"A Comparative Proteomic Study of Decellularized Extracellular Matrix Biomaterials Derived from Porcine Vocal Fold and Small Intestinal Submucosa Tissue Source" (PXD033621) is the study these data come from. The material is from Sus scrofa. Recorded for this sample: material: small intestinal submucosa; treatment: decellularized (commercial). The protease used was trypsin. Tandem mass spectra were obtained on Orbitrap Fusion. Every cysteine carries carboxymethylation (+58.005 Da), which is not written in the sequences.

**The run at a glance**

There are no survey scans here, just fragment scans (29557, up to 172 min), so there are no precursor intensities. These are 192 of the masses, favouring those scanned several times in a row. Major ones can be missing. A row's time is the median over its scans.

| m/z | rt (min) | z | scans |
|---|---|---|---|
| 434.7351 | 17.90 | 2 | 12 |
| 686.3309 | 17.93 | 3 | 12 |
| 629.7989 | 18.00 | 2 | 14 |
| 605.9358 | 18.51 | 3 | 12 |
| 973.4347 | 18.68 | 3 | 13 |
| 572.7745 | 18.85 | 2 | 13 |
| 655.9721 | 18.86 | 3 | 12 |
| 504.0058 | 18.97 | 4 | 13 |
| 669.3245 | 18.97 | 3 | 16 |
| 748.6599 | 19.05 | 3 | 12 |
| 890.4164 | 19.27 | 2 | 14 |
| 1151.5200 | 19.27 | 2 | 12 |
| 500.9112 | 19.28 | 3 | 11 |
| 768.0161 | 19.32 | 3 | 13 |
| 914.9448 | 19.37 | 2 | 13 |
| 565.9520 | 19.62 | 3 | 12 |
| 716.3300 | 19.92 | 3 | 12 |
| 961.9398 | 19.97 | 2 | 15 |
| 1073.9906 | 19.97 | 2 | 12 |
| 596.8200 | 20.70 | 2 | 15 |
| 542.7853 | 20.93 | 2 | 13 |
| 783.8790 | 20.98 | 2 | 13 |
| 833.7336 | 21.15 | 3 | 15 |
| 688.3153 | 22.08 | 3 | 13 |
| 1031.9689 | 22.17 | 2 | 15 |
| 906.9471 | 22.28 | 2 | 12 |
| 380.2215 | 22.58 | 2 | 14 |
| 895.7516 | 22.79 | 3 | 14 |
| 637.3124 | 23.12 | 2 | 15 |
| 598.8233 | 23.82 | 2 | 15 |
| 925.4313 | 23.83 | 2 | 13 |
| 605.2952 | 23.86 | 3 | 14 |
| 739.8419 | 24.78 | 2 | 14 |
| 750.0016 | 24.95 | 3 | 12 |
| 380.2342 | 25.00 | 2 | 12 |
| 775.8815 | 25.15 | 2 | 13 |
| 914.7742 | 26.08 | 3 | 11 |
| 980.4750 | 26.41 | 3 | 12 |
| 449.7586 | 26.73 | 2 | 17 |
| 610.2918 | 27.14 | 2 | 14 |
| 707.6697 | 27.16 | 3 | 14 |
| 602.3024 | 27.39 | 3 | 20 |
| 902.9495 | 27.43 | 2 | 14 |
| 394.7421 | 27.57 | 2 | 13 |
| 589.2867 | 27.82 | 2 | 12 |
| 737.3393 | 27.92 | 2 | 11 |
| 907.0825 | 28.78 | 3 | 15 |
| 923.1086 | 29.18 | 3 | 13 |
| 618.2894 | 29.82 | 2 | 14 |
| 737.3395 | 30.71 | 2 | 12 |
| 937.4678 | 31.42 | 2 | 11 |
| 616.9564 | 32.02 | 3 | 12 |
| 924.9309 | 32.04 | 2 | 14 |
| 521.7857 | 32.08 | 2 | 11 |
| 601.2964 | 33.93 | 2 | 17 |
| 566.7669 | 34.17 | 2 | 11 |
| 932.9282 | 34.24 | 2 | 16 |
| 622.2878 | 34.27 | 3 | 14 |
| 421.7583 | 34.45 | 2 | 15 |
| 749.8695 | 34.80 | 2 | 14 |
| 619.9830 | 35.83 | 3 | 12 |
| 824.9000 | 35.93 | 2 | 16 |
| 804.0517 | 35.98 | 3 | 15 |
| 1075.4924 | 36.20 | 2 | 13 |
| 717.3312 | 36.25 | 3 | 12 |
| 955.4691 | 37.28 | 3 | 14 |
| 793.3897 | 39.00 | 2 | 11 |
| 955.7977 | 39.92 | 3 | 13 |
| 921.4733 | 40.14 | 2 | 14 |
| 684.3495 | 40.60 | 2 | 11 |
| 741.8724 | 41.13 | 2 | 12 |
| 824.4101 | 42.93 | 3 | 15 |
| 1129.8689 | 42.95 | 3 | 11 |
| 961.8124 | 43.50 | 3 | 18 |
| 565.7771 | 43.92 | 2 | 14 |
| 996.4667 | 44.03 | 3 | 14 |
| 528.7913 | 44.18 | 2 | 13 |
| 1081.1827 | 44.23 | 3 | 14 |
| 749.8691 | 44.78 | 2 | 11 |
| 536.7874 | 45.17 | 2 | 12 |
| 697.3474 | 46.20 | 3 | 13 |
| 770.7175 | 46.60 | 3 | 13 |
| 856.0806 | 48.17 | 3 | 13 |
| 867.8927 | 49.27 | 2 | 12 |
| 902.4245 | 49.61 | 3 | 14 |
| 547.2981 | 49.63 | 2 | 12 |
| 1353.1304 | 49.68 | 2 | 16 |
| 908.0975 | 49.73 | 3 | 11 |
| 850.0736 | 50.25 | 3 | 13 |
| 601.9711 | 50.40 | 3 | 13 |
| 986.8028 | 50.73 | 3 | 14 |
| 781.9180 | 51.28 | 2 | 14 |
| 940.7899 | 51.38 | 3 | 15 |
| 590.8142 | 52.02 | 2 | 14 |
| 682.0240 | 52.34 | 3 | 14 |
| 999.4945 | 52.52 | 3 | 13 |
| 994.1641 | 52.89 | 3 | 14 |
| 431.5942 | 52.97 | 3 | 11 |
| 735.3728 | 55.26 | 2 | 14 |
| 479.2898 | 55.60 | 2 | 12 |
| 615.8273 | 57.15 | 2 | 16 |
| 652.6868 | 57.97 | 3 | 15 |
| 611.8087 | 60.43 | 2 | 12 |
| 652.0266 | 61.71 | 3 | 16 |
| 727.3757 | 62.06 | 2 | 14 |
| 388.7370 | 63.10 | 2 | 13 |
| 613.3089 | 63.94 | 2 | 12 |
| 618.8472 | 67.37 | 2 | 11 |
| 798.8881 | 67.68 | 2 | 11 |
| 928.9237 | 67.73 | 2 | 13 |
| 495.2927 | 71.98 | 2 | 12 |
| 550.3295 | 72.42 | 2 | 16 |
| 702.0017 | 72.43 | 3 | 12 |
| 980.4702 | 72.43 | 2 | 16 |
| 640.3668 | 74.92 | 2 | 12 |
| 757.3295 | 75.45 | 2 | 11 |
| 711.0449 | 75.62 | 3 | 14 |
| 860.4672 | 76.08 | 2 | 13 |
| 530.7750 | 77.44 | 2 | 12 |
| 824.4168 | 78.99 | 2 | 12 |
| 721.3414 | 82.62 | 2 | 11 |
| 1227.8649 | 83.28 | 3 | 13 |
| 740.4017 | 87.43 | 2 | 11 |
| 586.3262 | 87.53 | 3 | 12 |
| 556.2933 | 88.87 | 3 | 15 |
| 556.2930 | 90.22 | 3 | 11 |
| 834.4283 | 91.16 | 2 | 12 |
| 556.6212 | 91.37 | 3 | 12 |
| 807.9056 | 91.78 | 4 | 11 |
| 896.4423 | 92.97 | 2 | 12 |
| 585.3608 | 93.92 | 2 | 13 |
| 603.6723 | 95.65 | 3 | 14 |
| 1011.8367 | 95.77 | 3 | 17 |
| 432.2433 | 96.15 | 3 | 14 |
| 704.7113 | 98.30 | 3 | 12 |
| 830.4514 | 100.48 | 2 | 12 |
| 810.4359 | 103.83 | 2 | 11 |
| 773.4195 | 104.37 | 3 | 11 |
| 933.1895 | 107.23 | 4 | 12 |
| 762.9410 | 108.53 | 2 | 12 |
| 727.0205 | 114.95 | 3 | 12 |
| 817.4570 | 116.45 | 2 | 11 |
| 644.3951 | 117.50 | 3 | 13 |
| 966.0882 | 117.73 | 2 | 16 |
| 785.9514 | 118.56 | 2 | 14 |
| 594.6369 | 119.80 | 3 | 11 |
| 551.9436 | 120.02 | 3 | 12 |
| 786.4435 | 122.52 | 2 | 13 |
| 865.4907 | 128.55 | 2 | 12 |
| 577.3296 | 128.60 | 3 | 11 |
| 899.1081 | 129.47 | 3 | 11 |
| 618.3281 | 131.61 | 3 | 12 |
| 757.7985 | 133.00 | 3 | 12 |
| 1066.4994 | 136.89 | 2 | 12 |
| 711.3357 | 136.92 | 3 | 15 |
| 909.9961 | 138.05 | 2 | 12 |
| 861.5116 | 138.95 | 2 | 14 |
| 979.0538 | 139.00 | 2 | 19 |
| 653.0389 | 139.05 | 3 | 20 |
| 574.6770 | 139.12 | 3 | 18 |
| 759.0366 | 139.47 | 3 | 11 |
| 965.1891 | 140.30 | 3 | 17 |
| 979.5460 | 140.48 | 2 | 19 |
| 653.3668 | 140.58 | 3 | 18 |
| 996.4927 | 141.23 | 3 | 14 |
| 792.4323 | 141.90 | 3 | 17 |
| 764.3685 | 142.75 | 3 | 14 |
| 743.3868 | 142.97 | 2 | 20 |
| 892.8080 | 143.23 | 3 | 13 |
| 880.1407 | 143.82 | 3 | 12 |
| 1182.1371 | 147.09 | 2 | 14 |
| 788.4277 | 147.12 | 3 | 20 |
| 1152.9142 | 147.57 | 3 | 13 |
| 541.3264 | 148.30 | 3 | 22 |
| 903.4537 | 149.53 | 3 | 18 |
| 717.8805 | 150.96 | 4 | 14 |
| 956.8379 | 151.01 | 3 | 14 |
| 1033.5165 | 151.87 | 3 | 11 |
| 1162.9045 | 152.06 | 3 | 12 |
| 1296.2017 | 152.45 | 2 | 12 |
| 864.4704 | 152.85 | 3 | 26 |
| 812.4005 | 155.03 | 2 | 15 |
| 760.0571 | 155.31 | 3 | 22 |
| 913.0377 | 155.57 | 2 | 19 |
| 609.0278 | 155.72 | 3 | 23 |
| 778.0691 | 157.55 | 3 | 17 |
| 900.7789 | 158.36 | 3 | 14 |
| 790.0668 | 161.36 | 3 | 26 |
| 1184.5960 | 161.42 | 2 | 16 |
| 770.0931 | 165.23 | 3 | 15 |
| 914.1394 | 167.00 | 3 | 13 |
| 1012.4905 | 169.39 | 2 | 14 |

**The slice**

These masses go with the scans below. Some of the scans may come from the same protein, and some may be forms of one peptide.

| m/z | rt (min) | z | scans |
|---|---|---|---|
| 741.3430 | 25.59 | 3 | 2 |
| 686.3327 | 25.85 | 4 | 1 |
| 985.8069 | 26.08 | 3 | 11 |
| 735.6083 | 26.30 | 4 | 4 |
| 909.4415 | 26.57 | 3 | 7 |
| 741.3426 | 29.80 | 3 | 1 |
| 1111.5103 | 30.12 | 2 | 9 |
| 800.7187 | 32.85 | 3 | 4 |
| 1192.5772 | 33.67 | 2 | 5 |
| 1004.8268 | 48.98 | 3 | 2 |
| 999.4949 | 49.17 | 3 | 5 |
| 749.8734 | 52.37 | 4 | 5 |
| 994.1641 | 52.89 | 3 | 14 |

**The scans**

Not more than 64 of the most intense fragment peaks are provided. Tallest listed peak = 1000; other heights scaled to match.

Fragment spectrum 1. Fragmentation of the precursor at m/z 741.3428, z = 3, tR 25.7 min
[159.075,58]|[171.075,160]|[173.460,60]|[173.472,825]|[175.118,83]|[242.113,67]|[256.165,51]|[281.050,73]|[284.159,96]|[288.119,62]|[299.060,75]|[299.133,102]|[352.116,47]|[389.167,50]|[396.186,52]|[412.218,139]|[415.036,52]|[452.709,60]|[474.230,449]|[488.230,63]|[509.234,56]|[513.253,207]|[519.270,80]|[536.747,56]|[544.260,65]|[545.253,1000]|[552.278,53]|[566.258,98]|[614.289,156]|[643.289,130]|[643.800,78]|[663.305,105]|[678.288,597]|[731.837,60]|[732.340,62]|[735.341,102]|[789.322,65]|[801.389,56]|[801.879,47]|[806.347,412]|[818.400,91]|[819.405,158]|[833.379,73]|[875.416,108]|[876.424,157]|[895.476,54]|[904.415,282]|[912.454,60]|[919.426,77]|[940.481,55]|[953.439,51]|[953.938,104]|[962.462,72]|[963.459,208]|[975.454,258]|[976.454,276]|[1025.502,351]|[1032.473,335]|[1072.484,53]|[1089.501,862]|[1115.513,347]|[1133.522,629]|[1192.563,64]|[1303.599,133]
Assignments: {"y10++": 545.253, "y10+": 1089.501, "b14+": 1133.522, "y6+": 678.288, "y4+": 474.230, "y7+": 806.347, "y10-CH4SO+": 1025.502, "b14-H2O+": 1115.513, "b13+": 1032.473, "b11+": 904.415, "y9+": 976.454, "b12+": 975.454, "y10-CH4SO++": 513.253, "b2+": 171.075, "a11+": 876.424, "y6-CH4SO+": 614.289, "int(P(ox)GLQ)": 412.218, "b16+": 1303.599, "b8+": 663.305, "y20-NH3++": 953.938, "prec-H2O+++": 735.341, "b4+": 299.133, "b7+": 566.258, "int(P(ox)GL)": 284.159, "y1+": 175.118, "y8+": 919.426, "b10+": 833.379, "b3+": 242.113, "y7-NH3+": 789.322, "y9-CH4SO+": 912.454, "int(GT)": 159.075, "b6+": 509.234, "y10-NH3++": 536.747, "y10-NH3+": 1072.484, "b5+": 396.186, "y20-H2O++": 953.439}
Ranking:
1. GP(ox)AGPP(ox)GPP(ox)GAAGTP(ox)GLQGM(ox)P(ox)GER	70%
2. none of these	30%
Protein: Collagen type III alpha 1 chain (COL3A1, A0A8D2BLC3), if the peptide is right

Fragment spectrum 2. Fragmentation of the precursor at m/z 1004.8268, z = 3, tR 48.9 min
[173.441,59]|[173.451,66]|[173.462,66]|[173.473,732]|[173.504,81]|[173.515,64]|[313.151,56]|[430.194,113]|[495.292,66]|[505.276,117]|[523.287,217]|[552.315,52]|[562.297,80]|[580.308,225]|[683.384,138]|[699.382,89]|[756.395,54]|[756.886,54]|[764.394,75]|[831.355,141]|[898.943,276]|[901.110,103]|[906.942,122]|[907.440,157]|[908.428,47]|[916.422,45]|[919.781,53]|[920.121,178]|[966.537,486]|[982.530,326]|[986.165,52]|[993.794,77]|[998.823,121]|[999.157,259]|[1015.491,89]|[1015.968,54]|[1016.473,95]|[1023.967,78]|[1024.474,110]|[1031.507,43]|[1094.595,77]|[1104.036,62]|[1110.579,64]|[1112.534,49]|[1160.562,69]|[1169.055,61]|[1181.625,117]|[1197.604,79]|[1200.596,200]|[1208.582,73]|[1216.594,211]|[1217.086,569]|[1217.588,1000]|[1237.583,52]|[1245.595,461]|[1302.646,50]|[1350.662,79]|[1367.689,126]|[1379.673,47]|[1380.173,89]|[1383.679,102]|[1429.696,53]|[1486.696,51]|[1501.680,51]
Assignments: {"y26++ isotope": 1217.588, "y26++": 1217.086, "y27++": 1245.595, "y10+": 982.530, "y19++": 898.943, "prec-NH3+++": 999.157, "b7+": 580.308, "b6+": 523.287, "b14+": 1216.594, "prec-H2O+++": 998.823, "b6-H2O+": 505.276, "int(DKGE)": 430.194, "y15+": 1383.679, "b23++ isotope": 1016.473, "y7+": 699.382, "b7-H2O+": 562.297, "y29++": 1350.662, "y25++": 1160.562, "a6+": 495.292, "y12+": 1110.579, "y24++": 1104.036, "b4+": 313.151, "b23++": 1015.968, "y16++": 756.395, "y31++": 1429.696, "y30+++": 919.781, "a7+": 552.315, "b17+": 1501.680, "b20++": 908.428, "b12+": 1031.507}
Ranking:
1. GPTGPIGP(ox)P(ox)GPAGQP(ox)GDKGESGAP(ox)GLP(ox)GIAGP(ox)R	30%
2. GPTGPIGP(ox)P(ox)GP(ox)AGQP(ox)GDKGESGAP(ox)GLP(ox)GIAGPR	5%
3. none of these	65%
Protein: Collagen type III alpha 1 chain (COL3A1, A0A8D2BLC3), if the peptide is right

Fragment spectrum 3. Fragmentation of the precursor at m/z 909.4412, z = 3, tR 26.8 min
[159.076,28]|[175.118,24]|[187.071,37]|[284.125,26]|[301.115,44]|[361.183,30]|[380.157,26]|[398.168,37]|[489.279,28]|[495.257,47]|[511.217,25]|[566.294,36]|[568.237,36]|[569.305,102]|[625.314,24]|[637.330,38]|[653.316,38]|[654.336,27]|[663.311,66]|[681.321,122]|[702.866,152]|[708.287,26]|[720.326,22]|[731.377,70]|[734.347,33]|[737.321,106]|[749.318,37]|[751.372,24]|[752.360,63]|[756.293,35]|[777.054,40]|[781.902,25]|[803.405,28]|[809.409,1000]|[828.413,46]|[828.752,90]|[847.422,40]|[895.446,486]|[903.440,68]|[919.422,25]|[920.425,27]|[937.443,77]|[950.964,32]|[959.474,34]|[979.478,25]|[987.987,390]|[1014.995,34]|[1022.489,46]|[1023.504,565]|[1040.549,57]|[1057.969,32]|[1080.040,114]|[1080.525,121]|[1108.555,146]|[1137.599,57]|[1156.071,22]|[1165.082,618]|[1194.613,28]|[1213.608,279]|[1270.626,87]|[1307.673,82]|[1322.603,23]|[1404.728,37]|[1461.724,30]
Assignments: {"y25++": 1165.082, "y22++": 1023.504, "y19++": 895.446, "y21++": 987.987, "y26++": 1213.608, "y14++": 702.866, "y24++": 1108.555, "b8+": 681.321, "y23++": 1080.040, "y11++": 569.305, "y27+++ isotope": 828.752, "y28++": 1270.626, "y13+": 1307.673, "b11+": 937.443, "y15++": 731.377, "prec-H2O+++": 903.440, "b8-H2O+": 663.311, "b9+": 752.360, "y11+": 1137.599, "y10+": 1040.549, "y27+++": 828.413, "b4+": 301.115, "y28+++": 847.422, "b5+": 398.168, "y14+": 1404.728, "b2+": 187.071, "b7+": 568.237, "y20++": 959.474, "y22-NH3++": 1014.995, "b9-H2O+": 734.347, "y20-NH3++": 950.964, "y3+": 361.183, "a2+": 159.076, "y4+": 489.279, "y12+": 1194.613, "b11-H2O+ isotope": 920.425, "y13++": 654.336, "b5-H2O+": 380.157, "b11-H2O+": 919.422, "y16++": 781.902, "b6+": 511.217, "y21-NH3++": 979.478, "y1+": 175.118, "b16+": 1322.603, "y25-H2O++": 1156.071}
Ranking:
1. GEGGPP(ox)GIAGQP(ox)GGTGPP(ox)GPP(ox)GPQGVKGER	70%
2. none of these	30%
Protein: Collagen type III alpha 1 chain (COL3A1, A0A8D2BLC3), if the peptide is right

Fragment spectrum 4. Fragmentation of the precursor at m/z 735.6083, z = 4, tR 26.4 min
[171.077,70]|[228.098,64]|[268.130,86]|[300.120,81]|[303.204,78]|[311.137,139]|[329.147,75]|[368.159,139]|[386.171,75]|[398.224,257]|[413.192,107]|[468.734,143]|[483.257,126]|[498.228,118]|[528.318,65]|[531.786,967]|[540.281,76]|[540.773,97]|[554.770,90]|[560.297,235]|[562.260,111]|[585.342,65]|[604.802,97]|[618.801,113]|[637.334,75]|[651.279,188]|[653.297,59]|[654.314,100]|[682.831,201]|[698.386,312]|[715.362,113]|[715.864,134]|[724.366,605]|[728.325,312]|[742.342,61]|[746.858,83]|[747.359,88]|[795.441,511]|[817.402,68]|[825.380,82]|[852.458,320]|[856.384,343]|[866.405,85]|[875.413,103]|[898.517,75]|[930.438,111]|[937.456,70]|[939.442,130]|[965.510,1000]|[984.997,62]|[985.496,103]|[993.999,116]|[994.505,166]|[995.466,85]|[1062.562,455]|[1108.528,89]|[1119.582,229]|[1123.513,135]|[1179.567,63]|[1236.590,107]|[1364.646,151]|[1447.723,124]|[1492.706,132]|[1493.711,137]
Assignments: {"y10+": 965.510, "y11++": 531.786, "y16++": 724.366, "y8+": 795.441, "y11+": 1062.562, "b10+": 856.384, "y9+": 852.458, "y7+": 698.386, "y8++": 398.224, "y12++": 560.297, "y12+": 1119.582, "b16++": 682.831, "y22++ isotope": 994.505, "b16+": 1364.646, "b17+ isotope": 1493.711, "b13+": 1123.513, "y16-H2O++ isotope": 715.864, "b17+": 1492.706, "b22++": 939.442, "y10++": 483.257, "y16+": 1447.723, "y22++": 993.999, "y16-H2O++": 715.362, "b14++": 618.801, "b22-H2O++": 930.438, "b13++": 562.260, "b14+": 1236.590, "y22-NH3++": 985.496, "b15++": 654.314, "b17++ isotope": 747.359, "int(GPP(ox))": 268.130, "b17++": 746.858, "int(P(ox)GE)": 300.120, "y3+": 303.204, "int(P(ox)GIAGQ)": 540.281, "int(P(ox)GGTG)": 386.171, "int(P(ox)GGT)": 329.147, "int(P(ox)G)": 171.077, "y5+": 528.318, "y6+": 585.342, "int(P(ox)GG)": 228.098, "y22-H2O++": 984.997, "b8+": 742.342}
Ranking:
1. GAP(ox)GEKGEGGPP(ox)GIAGQP(ox)GGTGPP(ox)GPP(ox)GPQGVK	55%
2. none of these	45%
Protein: Collagen type III alpha 1 chain (COL3A1, A0A8D2BLC3), if the peptide is right

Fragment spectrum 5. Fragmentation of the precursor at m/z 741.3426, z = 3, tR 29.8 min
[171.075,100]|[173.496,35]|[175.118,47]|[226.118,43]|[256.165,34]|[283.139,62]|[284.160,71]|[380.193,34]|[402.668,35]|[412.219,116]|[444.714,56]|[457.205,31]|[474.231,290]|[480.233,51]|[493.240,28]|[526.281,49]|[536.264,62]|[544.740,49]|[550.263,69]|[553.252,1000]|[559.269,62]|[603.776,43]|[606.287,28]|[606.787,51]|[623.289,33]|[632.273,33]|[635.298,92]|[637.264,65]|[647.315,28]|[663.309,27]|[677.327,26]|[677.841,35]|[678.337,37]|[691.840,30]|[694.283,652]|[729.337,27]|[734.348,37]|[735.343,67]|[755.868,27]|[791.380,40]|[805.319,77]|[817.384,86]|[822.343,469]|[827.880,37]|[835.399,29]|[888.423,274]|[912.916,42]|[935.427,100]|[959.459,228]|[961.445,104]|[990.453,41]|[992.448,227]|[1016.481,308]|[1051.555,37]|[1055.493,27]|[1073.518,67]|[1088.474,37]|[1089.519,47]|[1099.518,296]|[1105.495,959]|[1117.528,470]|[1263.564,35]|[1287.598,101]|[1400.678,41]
Assignments: none
Ranking: unassigned

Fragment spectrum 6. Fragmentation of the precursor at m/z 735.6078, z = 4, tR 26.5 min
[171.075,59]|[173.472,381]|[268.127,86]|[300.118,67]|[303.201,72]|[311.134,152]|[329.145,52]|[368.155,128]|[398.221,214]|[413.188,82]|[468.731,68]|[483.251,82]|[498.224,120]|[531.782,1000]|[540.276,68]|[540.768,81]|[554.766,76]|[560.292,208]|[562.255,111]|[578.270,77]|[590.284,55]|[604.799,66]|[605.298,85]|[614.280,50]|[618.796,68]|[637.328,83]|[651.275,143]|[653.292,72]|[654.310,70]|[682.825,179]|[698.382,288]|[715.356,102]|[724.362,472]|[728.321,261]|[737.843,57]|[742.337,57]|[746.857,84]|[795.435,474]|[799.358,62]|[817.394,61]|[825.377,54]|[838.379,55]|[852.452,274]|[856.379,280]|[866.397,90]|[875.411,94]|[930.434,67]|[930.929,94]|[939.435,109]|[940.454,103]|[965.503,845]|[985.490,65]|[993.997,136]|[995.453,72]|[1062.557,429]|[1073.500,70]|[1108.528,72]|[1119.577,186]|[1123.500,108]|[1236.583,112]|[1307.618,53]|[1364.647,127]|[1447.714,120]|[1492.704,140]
Assignments: {"y11++": 531.782, "y10+": 965.503, "y8+": 795.435, "y16++": 724.362, "y11+": 1062.557, "y7+": 698.382, "b10+": 856.379, "y9+": 852.452, "y8++": 398.221, "y12++": 560.292, "y12+": 1119.577, "b16++": 682.825, "b17+": 1492.704, "y22++": 993.997, "b16+": 1364.647, "y16+": 1447.714, "b14+": 1236.583, "b13++": 562.255, "b22++": 939.435, "b13+": 1123.500, "y16-H2O++": 715.356, "b22-NH3++": 930.929, "int(GPP(ox))": 268.127, "b17++": 746.857, "y10++": 483.251, "y3+": 303.201, "b15++": 654.310, "int(P(ox)GIAGQ)": 540.276, "b14++": 618.796, "int(P(ox)GE)": 300.118, "b22-H2O++": 930.434, "y22-NH3++": 985.490, "b9+": 799.358, "int(P(ox)G)": 171.075, "b8+": 742.337, "b17-H2O++": 737.843, "b15+": 1307.618, "int(P(ox)GGT)": 329.145, "int(P(ox)GEKGE)": 614.280}
Ranking:
1. GAP(ox)GEKGEGGPP(ox)GIAGQP(ox)GGTGPP(ox)GPP(ox)GPQGVK	55%
2. none of these	45%
Protein: Collagen type III alpha 1 chain (COL3A1, A0A8D2BLC3), if the peptide is right

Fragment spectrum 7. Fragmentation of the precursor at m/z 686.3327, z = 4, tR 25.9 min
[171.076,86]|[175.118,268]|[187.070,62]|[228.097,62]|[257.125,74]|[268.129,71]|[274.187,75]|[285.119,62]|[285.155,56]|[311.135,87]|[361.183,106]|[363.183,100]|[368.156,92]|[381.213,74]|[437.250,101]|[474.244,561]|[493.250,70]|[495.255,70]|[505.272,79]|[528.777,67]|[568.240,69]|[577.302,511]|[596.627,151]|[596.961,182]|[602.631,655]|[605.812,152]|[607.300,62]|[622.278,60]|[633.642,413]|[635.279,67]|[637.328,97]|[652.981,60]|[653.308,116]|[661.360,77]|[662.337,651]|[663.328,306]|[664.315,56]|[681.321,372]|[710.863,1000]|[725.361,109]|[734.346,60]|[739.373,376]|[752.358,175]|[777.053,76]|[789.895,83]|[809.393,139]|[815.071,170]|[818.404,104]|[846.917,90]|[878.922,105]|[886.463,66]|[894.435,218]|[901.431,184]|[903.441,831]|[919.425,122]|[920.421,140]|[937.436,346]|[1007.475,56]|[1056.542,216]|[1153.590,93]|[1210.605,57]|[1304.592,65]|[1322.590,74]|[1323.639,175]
Assignments: none
Ranking: unknown

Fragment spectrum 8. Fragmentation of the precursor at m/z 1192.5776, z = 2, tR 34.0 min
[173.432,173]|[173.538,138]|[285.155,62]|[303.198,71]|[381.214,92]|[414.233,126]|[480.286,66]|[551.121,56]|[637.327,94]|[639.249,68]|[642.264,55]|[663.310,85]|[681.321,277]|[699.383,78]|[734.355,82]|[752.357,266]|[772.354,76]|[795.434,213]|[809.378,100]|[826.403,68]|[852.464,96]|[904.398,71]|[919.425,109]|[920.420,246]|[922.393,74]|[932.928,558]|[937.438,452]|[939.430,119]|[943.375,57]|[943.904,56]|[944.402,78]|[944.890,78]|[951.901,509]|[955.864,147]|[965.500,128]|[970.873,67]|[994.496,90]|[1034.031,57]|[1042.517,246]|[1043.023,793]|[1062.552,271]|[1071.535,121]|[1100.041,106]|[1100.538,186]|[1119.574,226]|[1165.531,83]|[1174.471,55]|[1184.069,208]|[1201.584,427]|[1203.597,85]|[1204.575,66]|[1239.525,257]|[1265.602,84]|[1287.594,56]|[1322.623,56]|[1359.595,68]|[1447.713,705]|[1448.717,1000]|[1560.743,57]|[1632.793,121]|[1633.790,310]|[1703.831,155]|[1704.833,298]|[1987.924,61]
Assignments: {"y16+ isotope": 1448.717, "y16+": 1447.713, "b11+": 937.438, "y19+ isotope": 1704.833, "b8+": 681.321, "y11+": 1062.552, "b9+": 752.357, "b11-NH3+": 920.420, "y23++": 1042.517, "y12+": 1119.574, "y8+": 795.434, "prec-NH3++": 1184.069, "y19+": 1703.831, "y10+": 965.500, "y4-NH3+": 414.233, "y18+": 1632.793, "b11-H2O+": 919.425, "b10+": 809.378, "y9+": 852.464, "int(PP(ox)GI)": 381.214, "b8-H2O+": 663.310, "y13-NH3+": 1203.597, "b9-H2O+": 734.355, "y3+": 303.198, "int(QGV)": 285.155}
Ranking:
1. GEGGPP(ox)GIAGQP(ox)GGTGPP(ox)GPP(ox)GPQGVK	30%
2. none of these	70%
Protein: Collagen type III alpha 1 chain (COL3A1, A0A8D2BLC3), if the peptide is right

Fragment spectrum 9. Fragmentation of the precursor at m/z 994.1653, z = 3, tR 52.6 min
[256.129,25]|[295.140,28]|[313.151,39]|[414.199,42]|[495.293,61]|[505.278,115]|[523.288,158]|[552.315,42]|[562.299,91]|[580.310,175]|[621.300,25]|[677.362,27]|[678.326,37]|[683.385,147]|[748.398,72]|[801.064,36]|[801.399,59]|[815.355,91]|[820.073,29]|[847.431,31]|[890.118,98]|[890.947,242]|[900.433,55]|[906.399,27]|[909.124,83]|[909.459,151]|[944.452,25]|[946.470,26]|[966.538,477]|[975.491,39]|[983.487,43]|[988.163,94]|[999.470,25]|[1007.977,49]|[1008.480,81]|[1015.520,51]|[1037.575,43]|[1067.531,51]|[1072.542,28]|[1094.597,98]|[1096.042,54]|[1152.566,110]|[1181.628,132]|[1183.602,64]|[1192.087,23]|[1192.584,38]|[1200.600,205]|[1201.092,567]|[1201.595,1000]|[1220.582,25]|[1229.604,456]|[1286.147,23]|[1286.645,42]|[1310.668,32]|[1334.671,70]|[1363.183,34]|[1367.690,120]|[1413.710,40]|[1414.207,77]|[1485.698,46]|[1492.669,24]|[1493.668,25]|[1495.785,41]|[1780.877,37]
Assignments: {"y26++ isotope": 1201.595, "y26++": 1201.092, "y10+": 966.538, "y27++": 1229.604, "y19++": 890.947, "b14+": 1200.600, "b7+": 580.310, "b6+": 523.288, "y30+++ isotope": 909.459, "y7+": 683.385, "y13+": 1181.628, "y15+": 1367.690, "b6-H2O+": 505.278, "y25++": 1152.566, "y12+": 1094.597, "prec-H2O+++": 988.163, "b7-H2O+": 562.299, "y30+++": 909.124, "b23++ isotope": 1008.480, "y31++ isotope": 1414.207, "y16++": 748.398, "y29++": 1334.671, "a6+": 495.293, "b20++": 900.433, "y24++": 1096.042, "b12+": 1015.520, "y23++": 1067.531, "b23++": 1007.977, "b17+": 1485.698, "y11+": 1037.575, "y21++": 983.487, "int(P(ox)GDK)": 414.199, "y28++ isotope": 1286.645, "a7+": 552.315, "y16+": 1495.785, "y31++": 1413.710, "b4+": 313.151, "y26-NH3++": 1192.584, "y19+": 1780.877, "y30++": 1363.183, "y14+": 1310.668, "b10+": 847.431, "b13+": 1072.542, "b4-H2O+": 295.140, "b8+": 677.362, "y20-NH3++": 946.470, "b3+": 256.129, "b23-NH3++": 999.470, "y26-H2O++": 1192.087, "y28++": 1286.147}
Ranking:
1. GPTGPIGPP(ox)GPAGQP(ox)GDKGESGAP(ox)GLP(ox)GIAGPR	70%
2. none of these	30%
Protein: Collagen type III alpha 1 chain (COL3A1, A0A8D2BLC3), if the peptide is right

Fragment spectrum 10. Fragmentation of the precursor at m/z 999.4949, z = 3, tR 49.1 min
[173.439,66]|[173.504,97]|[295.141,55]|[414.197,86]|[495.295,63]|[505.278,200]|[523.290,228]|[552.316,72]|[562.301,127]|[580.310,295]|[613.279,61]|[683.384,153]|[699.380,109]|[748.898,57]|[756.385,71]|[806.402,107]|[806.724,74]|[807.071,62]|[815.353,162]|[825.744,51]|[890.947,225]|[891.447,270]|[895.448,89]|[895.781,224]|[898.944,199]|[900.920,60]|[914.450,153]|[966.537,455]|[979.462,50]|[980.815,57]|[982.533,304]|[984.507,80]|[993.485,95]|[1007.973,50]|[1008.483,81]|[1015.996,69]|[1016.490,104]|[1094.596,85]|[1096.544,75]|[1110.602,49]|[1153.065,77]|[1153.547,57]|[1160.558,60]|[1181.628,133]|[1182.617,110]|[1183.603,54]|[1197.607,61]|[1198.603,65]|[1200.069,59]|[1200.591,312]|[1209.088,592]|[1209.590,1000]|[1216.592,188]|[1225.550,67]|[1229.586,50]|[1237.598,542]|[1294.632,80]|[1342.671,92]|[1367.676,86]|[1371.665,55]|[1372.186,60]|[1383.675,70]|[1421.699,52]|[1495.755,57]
Assignments: {"y26++ isotope": 1209.590, "y26++": 1209.088, "y27++": 1237.598, "y10+": 966.537, "b7+": 580.310, "y19++ isotope": 891.447, "b6+": 523.290, "y19++": 890.947, "b6-H2O+": 505.278, "b14+": 1216.592, "y30+++": 914.450, "y7+": 683.384, "y13+": 1181.628, "b7-H2O+": 562.301, "b18-H2O++": 806.402, "prec-H2O+++": 993.485, "y29++": 1342.671, "int(P(ox)GDK)": 414.197, "y15+": 1367.676, "y12+": 1094.596, "a7+": 552.316, "a6+": 495.295, "y25++": 1160.558, "y26-H2O++": 1200.069, "b4-H2O+": 295.141, "y31++": 1421.699}
Ranking:
1. GPTGPIGPP(ox)GP(ox)AGQP(ox)GDKGESGAP(ox)GLP(ox)GIAGPR	30%
2. GPTGPIGP(ox)P(ox)GPAGQP(ox)GDKGESGAP(ox)GLP(ox)GIAGPR	5%
3. none of these	65%
Protein: Collagen type III alpha 1 chain (COL3A1, A0A8D2BLC3), if the peptide is right

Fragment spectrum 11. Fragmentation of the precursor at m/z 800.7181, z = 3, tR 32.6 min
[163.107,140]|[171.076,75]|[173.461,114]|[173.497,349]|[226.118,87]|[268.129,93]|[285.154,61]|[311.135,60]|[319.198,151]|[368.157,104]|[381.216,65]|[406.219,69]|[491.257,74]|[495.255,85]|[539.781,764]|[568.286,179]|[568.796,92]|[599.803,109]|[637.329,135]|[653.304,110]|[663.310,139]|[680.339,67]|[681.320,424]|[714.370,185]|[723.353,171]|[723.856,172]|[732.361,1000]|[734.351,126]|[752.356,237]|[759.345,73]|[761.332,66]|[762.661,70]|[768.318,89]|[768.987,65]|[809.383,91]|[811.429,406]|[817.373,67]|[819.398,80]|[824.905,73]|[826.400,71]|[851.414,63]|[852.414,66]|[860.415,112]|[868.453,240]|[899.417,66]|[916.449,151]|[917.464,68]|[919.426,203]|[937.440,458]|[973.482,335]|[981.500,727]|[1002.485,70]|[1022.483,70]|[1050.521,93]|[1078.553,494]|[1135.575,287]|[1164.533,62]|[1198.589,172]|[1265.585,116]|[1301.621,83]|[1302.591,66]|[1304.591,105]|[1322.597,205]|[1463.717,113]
Assignments: none
Ranking: unidentified

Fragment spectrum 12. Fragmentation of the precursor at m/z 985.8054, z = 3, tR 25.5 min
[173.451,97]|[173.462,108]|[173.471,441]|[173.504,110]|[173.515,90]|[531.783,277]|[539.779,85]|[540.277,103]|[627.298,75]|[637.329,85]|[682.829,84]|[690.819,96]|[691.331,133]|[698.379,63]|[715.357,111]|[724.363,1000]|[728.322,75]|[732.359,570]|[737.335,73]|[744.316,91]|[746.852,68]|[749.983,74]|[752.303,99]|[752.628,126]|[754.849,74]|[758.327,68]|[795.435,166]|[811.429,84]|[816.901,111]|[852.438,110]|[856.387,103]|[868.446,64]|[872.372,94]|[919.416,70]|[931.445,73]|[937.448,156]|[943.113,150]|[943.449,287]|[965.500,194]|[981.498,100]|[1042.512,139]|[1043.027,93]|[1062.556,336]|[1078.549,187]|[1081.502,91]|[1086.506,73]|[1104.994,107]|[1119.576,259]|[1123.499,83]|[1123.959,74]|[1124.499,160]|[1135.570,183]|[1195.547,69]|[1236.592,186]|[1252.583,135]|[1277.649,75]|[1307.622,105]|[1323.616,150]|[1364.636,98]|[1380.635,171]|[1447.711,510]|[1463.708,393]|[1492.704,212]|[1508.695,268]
Assignments: {"y16++": 724.363, "y16+": 1447.711, "y11+": 1062.556, "y31+++ isotope": 943.449, "y11++": 531.783, "b17+": 1508.695, "y12+": 1119.576, "y10+": 965.500, "b16+": 1380.635, "y8+": 795.435, "y31+++": 943.113, "b15+": 1323.616, "b14+": 1252.583, "y18++": 816.901, "y16-H2O++": 715.357, "b10+": 856.387, "int(P(ox)GIAGQ)": 540.277, "b16++": 690.819, "y14+": 1277.649, "b17++": 754.849, "y7+": 698.379}
Ranking:
1. GAP(ox)GEKGEGGP(ox)P(ox)GIAGQP(ox)GGTGPP(ox)GPP(ox)GPQGVK	20%
2. GAP(ox)GEKGEGGP(ox)P(ox)GIAGQP(ox)GGTGPPGP(ox)P(ox)GPQGVK	5%
3. GAP(ox)GEKGEGGPP(ox)GIAGQP(ox)GGTGPP(ox)GP(ox)P(ox)GPQGVK	5%
4. none of these	70%
Protein: Collagen type III alpha 1 chain (COL3A1, A0A8D2BLC3), if the peptide is right

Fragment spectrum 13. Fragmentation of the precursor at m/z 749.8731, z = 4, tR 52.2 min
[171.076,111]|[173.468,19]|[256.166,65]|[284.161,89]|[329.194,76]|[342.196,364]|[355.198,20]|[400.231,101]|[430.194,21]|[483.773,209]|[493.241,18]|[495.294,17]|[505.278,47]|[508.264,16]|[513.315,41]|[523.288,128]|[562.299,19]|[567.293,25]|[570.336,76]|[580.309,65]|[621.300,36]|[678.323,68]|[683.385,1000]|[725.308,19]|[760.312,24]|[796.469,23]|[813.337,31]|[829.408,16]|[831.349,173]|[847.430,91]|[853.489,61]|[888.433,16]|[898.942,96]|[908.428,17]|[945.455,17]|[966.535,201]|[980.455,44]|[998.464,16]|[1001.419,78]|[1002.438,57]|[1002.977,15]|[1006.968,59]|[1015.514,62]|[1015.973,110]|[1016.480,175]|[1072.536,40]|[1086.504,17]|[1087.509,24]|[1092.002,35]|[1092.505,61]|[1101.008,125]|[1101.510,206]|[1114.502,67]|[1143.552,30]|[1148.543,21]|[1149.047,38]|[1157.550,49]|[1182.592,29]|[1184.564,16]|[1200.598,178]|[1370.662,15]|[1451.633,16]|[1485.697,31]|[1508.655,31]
Assignments: none
Ranking: not identified

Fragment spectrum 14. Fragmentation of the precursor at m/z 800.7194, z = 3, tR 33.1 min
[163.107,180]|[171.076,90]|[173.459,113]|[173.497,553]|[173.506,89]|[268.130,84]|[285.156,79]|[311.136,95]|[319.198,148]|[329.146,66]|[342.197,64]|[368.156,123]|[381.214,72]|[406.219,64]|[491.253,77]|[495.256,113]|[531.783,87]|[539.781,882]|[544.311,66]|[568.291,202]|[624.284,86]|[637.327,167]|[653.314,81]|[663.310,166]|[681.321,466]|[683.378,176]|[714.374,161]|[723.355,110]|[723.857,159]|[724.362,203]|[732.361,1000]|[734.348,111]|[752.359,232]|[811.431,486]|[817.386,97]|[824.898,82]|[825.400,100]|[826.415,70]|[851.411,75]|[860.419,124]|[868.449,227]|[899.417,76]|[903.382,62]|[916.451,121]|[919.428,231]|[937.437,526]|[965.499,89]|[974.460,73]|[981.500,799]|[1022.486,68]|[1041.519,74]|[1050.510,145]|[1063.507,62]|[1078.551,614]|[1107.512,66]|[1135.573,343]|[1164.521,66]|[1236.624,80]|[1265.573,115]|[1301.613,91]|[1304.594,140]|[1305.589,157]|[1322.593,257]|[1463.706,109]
Assignments: none
Ranking: none found

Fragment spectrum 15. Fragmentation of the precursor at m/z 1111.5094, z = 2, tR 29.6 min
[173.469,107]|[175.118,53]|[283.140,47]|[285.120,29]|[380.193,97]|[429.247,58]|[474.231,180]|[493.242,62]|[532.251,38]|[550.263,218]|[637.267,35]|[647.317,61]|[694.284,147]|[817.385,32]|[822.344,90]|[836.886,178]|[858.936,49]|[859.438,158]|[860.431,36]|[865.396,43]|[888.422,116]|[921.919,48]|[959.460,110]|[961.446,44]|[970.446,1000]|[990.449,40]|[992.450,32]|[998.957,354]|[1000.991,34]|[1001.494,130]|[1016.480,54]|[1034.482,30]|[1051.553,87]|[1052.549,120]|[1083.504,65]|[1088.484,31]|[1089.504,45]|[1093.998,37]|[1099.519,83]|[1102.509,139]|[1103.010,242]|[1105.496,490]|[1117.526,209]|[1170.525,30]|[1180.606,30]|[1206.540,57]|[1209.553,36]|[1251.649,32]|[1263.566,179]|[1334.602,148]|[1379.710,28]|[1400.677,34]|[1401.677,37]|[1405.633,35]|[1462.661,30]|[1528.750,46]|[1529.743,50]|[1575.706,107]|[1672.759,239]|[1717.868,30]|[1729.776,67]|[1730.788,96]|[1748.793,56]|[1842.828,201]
Assignments: none
Ranking: unidentified

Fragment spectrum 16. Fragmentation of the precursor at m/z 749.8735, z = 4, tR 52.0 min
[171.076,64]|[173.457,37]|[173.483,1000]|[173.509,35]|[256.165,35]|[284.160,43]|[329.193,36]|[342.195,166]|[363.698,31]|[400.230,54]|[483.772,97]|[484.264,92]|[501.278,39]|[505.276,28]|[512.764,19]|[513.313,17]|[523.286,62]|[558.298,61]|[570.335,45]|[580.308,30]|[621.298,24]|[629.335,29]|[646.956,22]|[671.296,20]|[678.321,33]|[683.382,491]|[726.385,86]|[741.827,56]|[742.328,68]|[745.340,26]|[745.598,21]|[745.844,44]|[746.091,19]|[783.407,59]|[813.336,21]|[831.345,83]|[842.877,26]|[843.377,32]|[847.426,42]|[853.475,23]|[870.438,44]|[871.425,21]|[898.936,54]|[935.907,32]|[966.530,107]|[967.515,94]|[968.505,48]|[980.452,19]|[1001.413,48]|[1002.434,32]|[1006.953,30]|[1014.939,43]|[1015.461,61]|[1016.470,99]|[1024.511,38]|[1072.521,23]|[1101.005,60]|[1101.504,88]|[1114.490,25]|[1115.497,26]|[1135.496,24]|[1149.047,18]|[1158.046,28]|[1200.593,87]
Assignments: {"y7+": 683.382, "y7++": 342.195, "y10+": 966.530, "y10++": 483.772, "b25++ isotope": 1101.504, "b6+": 523.286, "b25++": 1101.005, "y4+": 400.230, "y6+": 570.335, "int(P(ox)GL)": 284.160, "b10+": 847.426, "y3+": 329.193, "b7+": 580.308, "b6-H2O+": 505.276, "b22++": 980.452, "y5+": 513.313}
Ranking:
1. GPTGPIGPP(ox)GP(ox)AGQP(ox)GDKGESGAP(ox)GLP(ox)GIAGPR	25%
2. GPTGPIGP(ox)P(ox)GPAGQP(ox)GDKGESGAP(ox)GLP(ox)GIAGPR	5%
3. none of these	70%
Protein: Collagen type III alpha 1 chain (COL3A1, A0A8D2BLC3), if the peptide is right

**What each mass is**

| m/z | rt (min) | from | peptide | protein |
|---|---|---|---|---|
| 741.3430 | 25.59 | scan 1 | GP(ox)AGPP(ox)GPP(ox)GAAGTP(ox)GLQGM(ox)P(ox)GER (uncertain) | COL3A1, if the peptide is right |
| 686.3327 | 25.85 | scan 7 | unlabelled | - |
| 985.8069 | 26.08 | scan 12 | GAP(ox)GEKGEGGP(ox)P(ox)GIAGQP(ox)GGTGPP(ox)GPP(ox)GPQGVK (only a guess) | COL3A1, if the peptide is right |
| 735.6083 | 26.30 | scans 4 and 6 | GAP(ox)GEKGEGGPP(ox)GIAGQP(ox)GGTGPP(ox)GPP(ox)GPQGVK (uncertain) | COL3A1, if the peptide is right |
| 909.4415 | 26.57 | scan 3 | GEGGPP(ox)GIAGQP(ox)GGTGPP(ox)GPP(ox)GPQGVKGER (uncertain) | COL3A1, if the peptide is right |
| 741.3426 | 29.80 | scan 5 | unlabelled | - |
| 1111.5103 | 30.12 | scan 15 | unlabelled | - |
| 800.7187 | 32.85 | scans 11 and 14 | unlabelled | - |
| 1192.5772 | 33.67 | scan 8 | GEGGPP(ox)GIAGQP(ox)GGTGPP(ox)GPP(ox)GPQGVK (only a guess) | COL3A1, if the peptide is right |
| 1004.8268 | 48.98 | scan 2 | GPTGPIGP(ox)P(ox)GPAGQP(ox)GDKGESGAP(ox)GLP(ox)GIAGP(ox)R (only a guess) | COL3A1, if the peptide is right |
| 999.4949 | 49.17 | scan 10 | GPTGPIGPP(ox)GP(ox)AGQP(ox)GDKGESGAP(ox)GLP(ox)GIAGPR (only a guess) | COL3A1, if the peptide is right |
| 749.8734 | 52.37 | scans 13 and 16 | GPTGPIGPP(ox)GP(ox)AGQP(ox)GDKGESGAP(ox)GLP(ox)GIAGPR (only a guess) | COL3A1, if the peptide is right |
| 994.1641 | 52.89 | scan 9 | GPTGPIGPP(ox)GPAGQP(ox)GDKGESGAP(ox)GLP(ox)GIAGPR (uncertain) | COL3A1, if the peptide is right |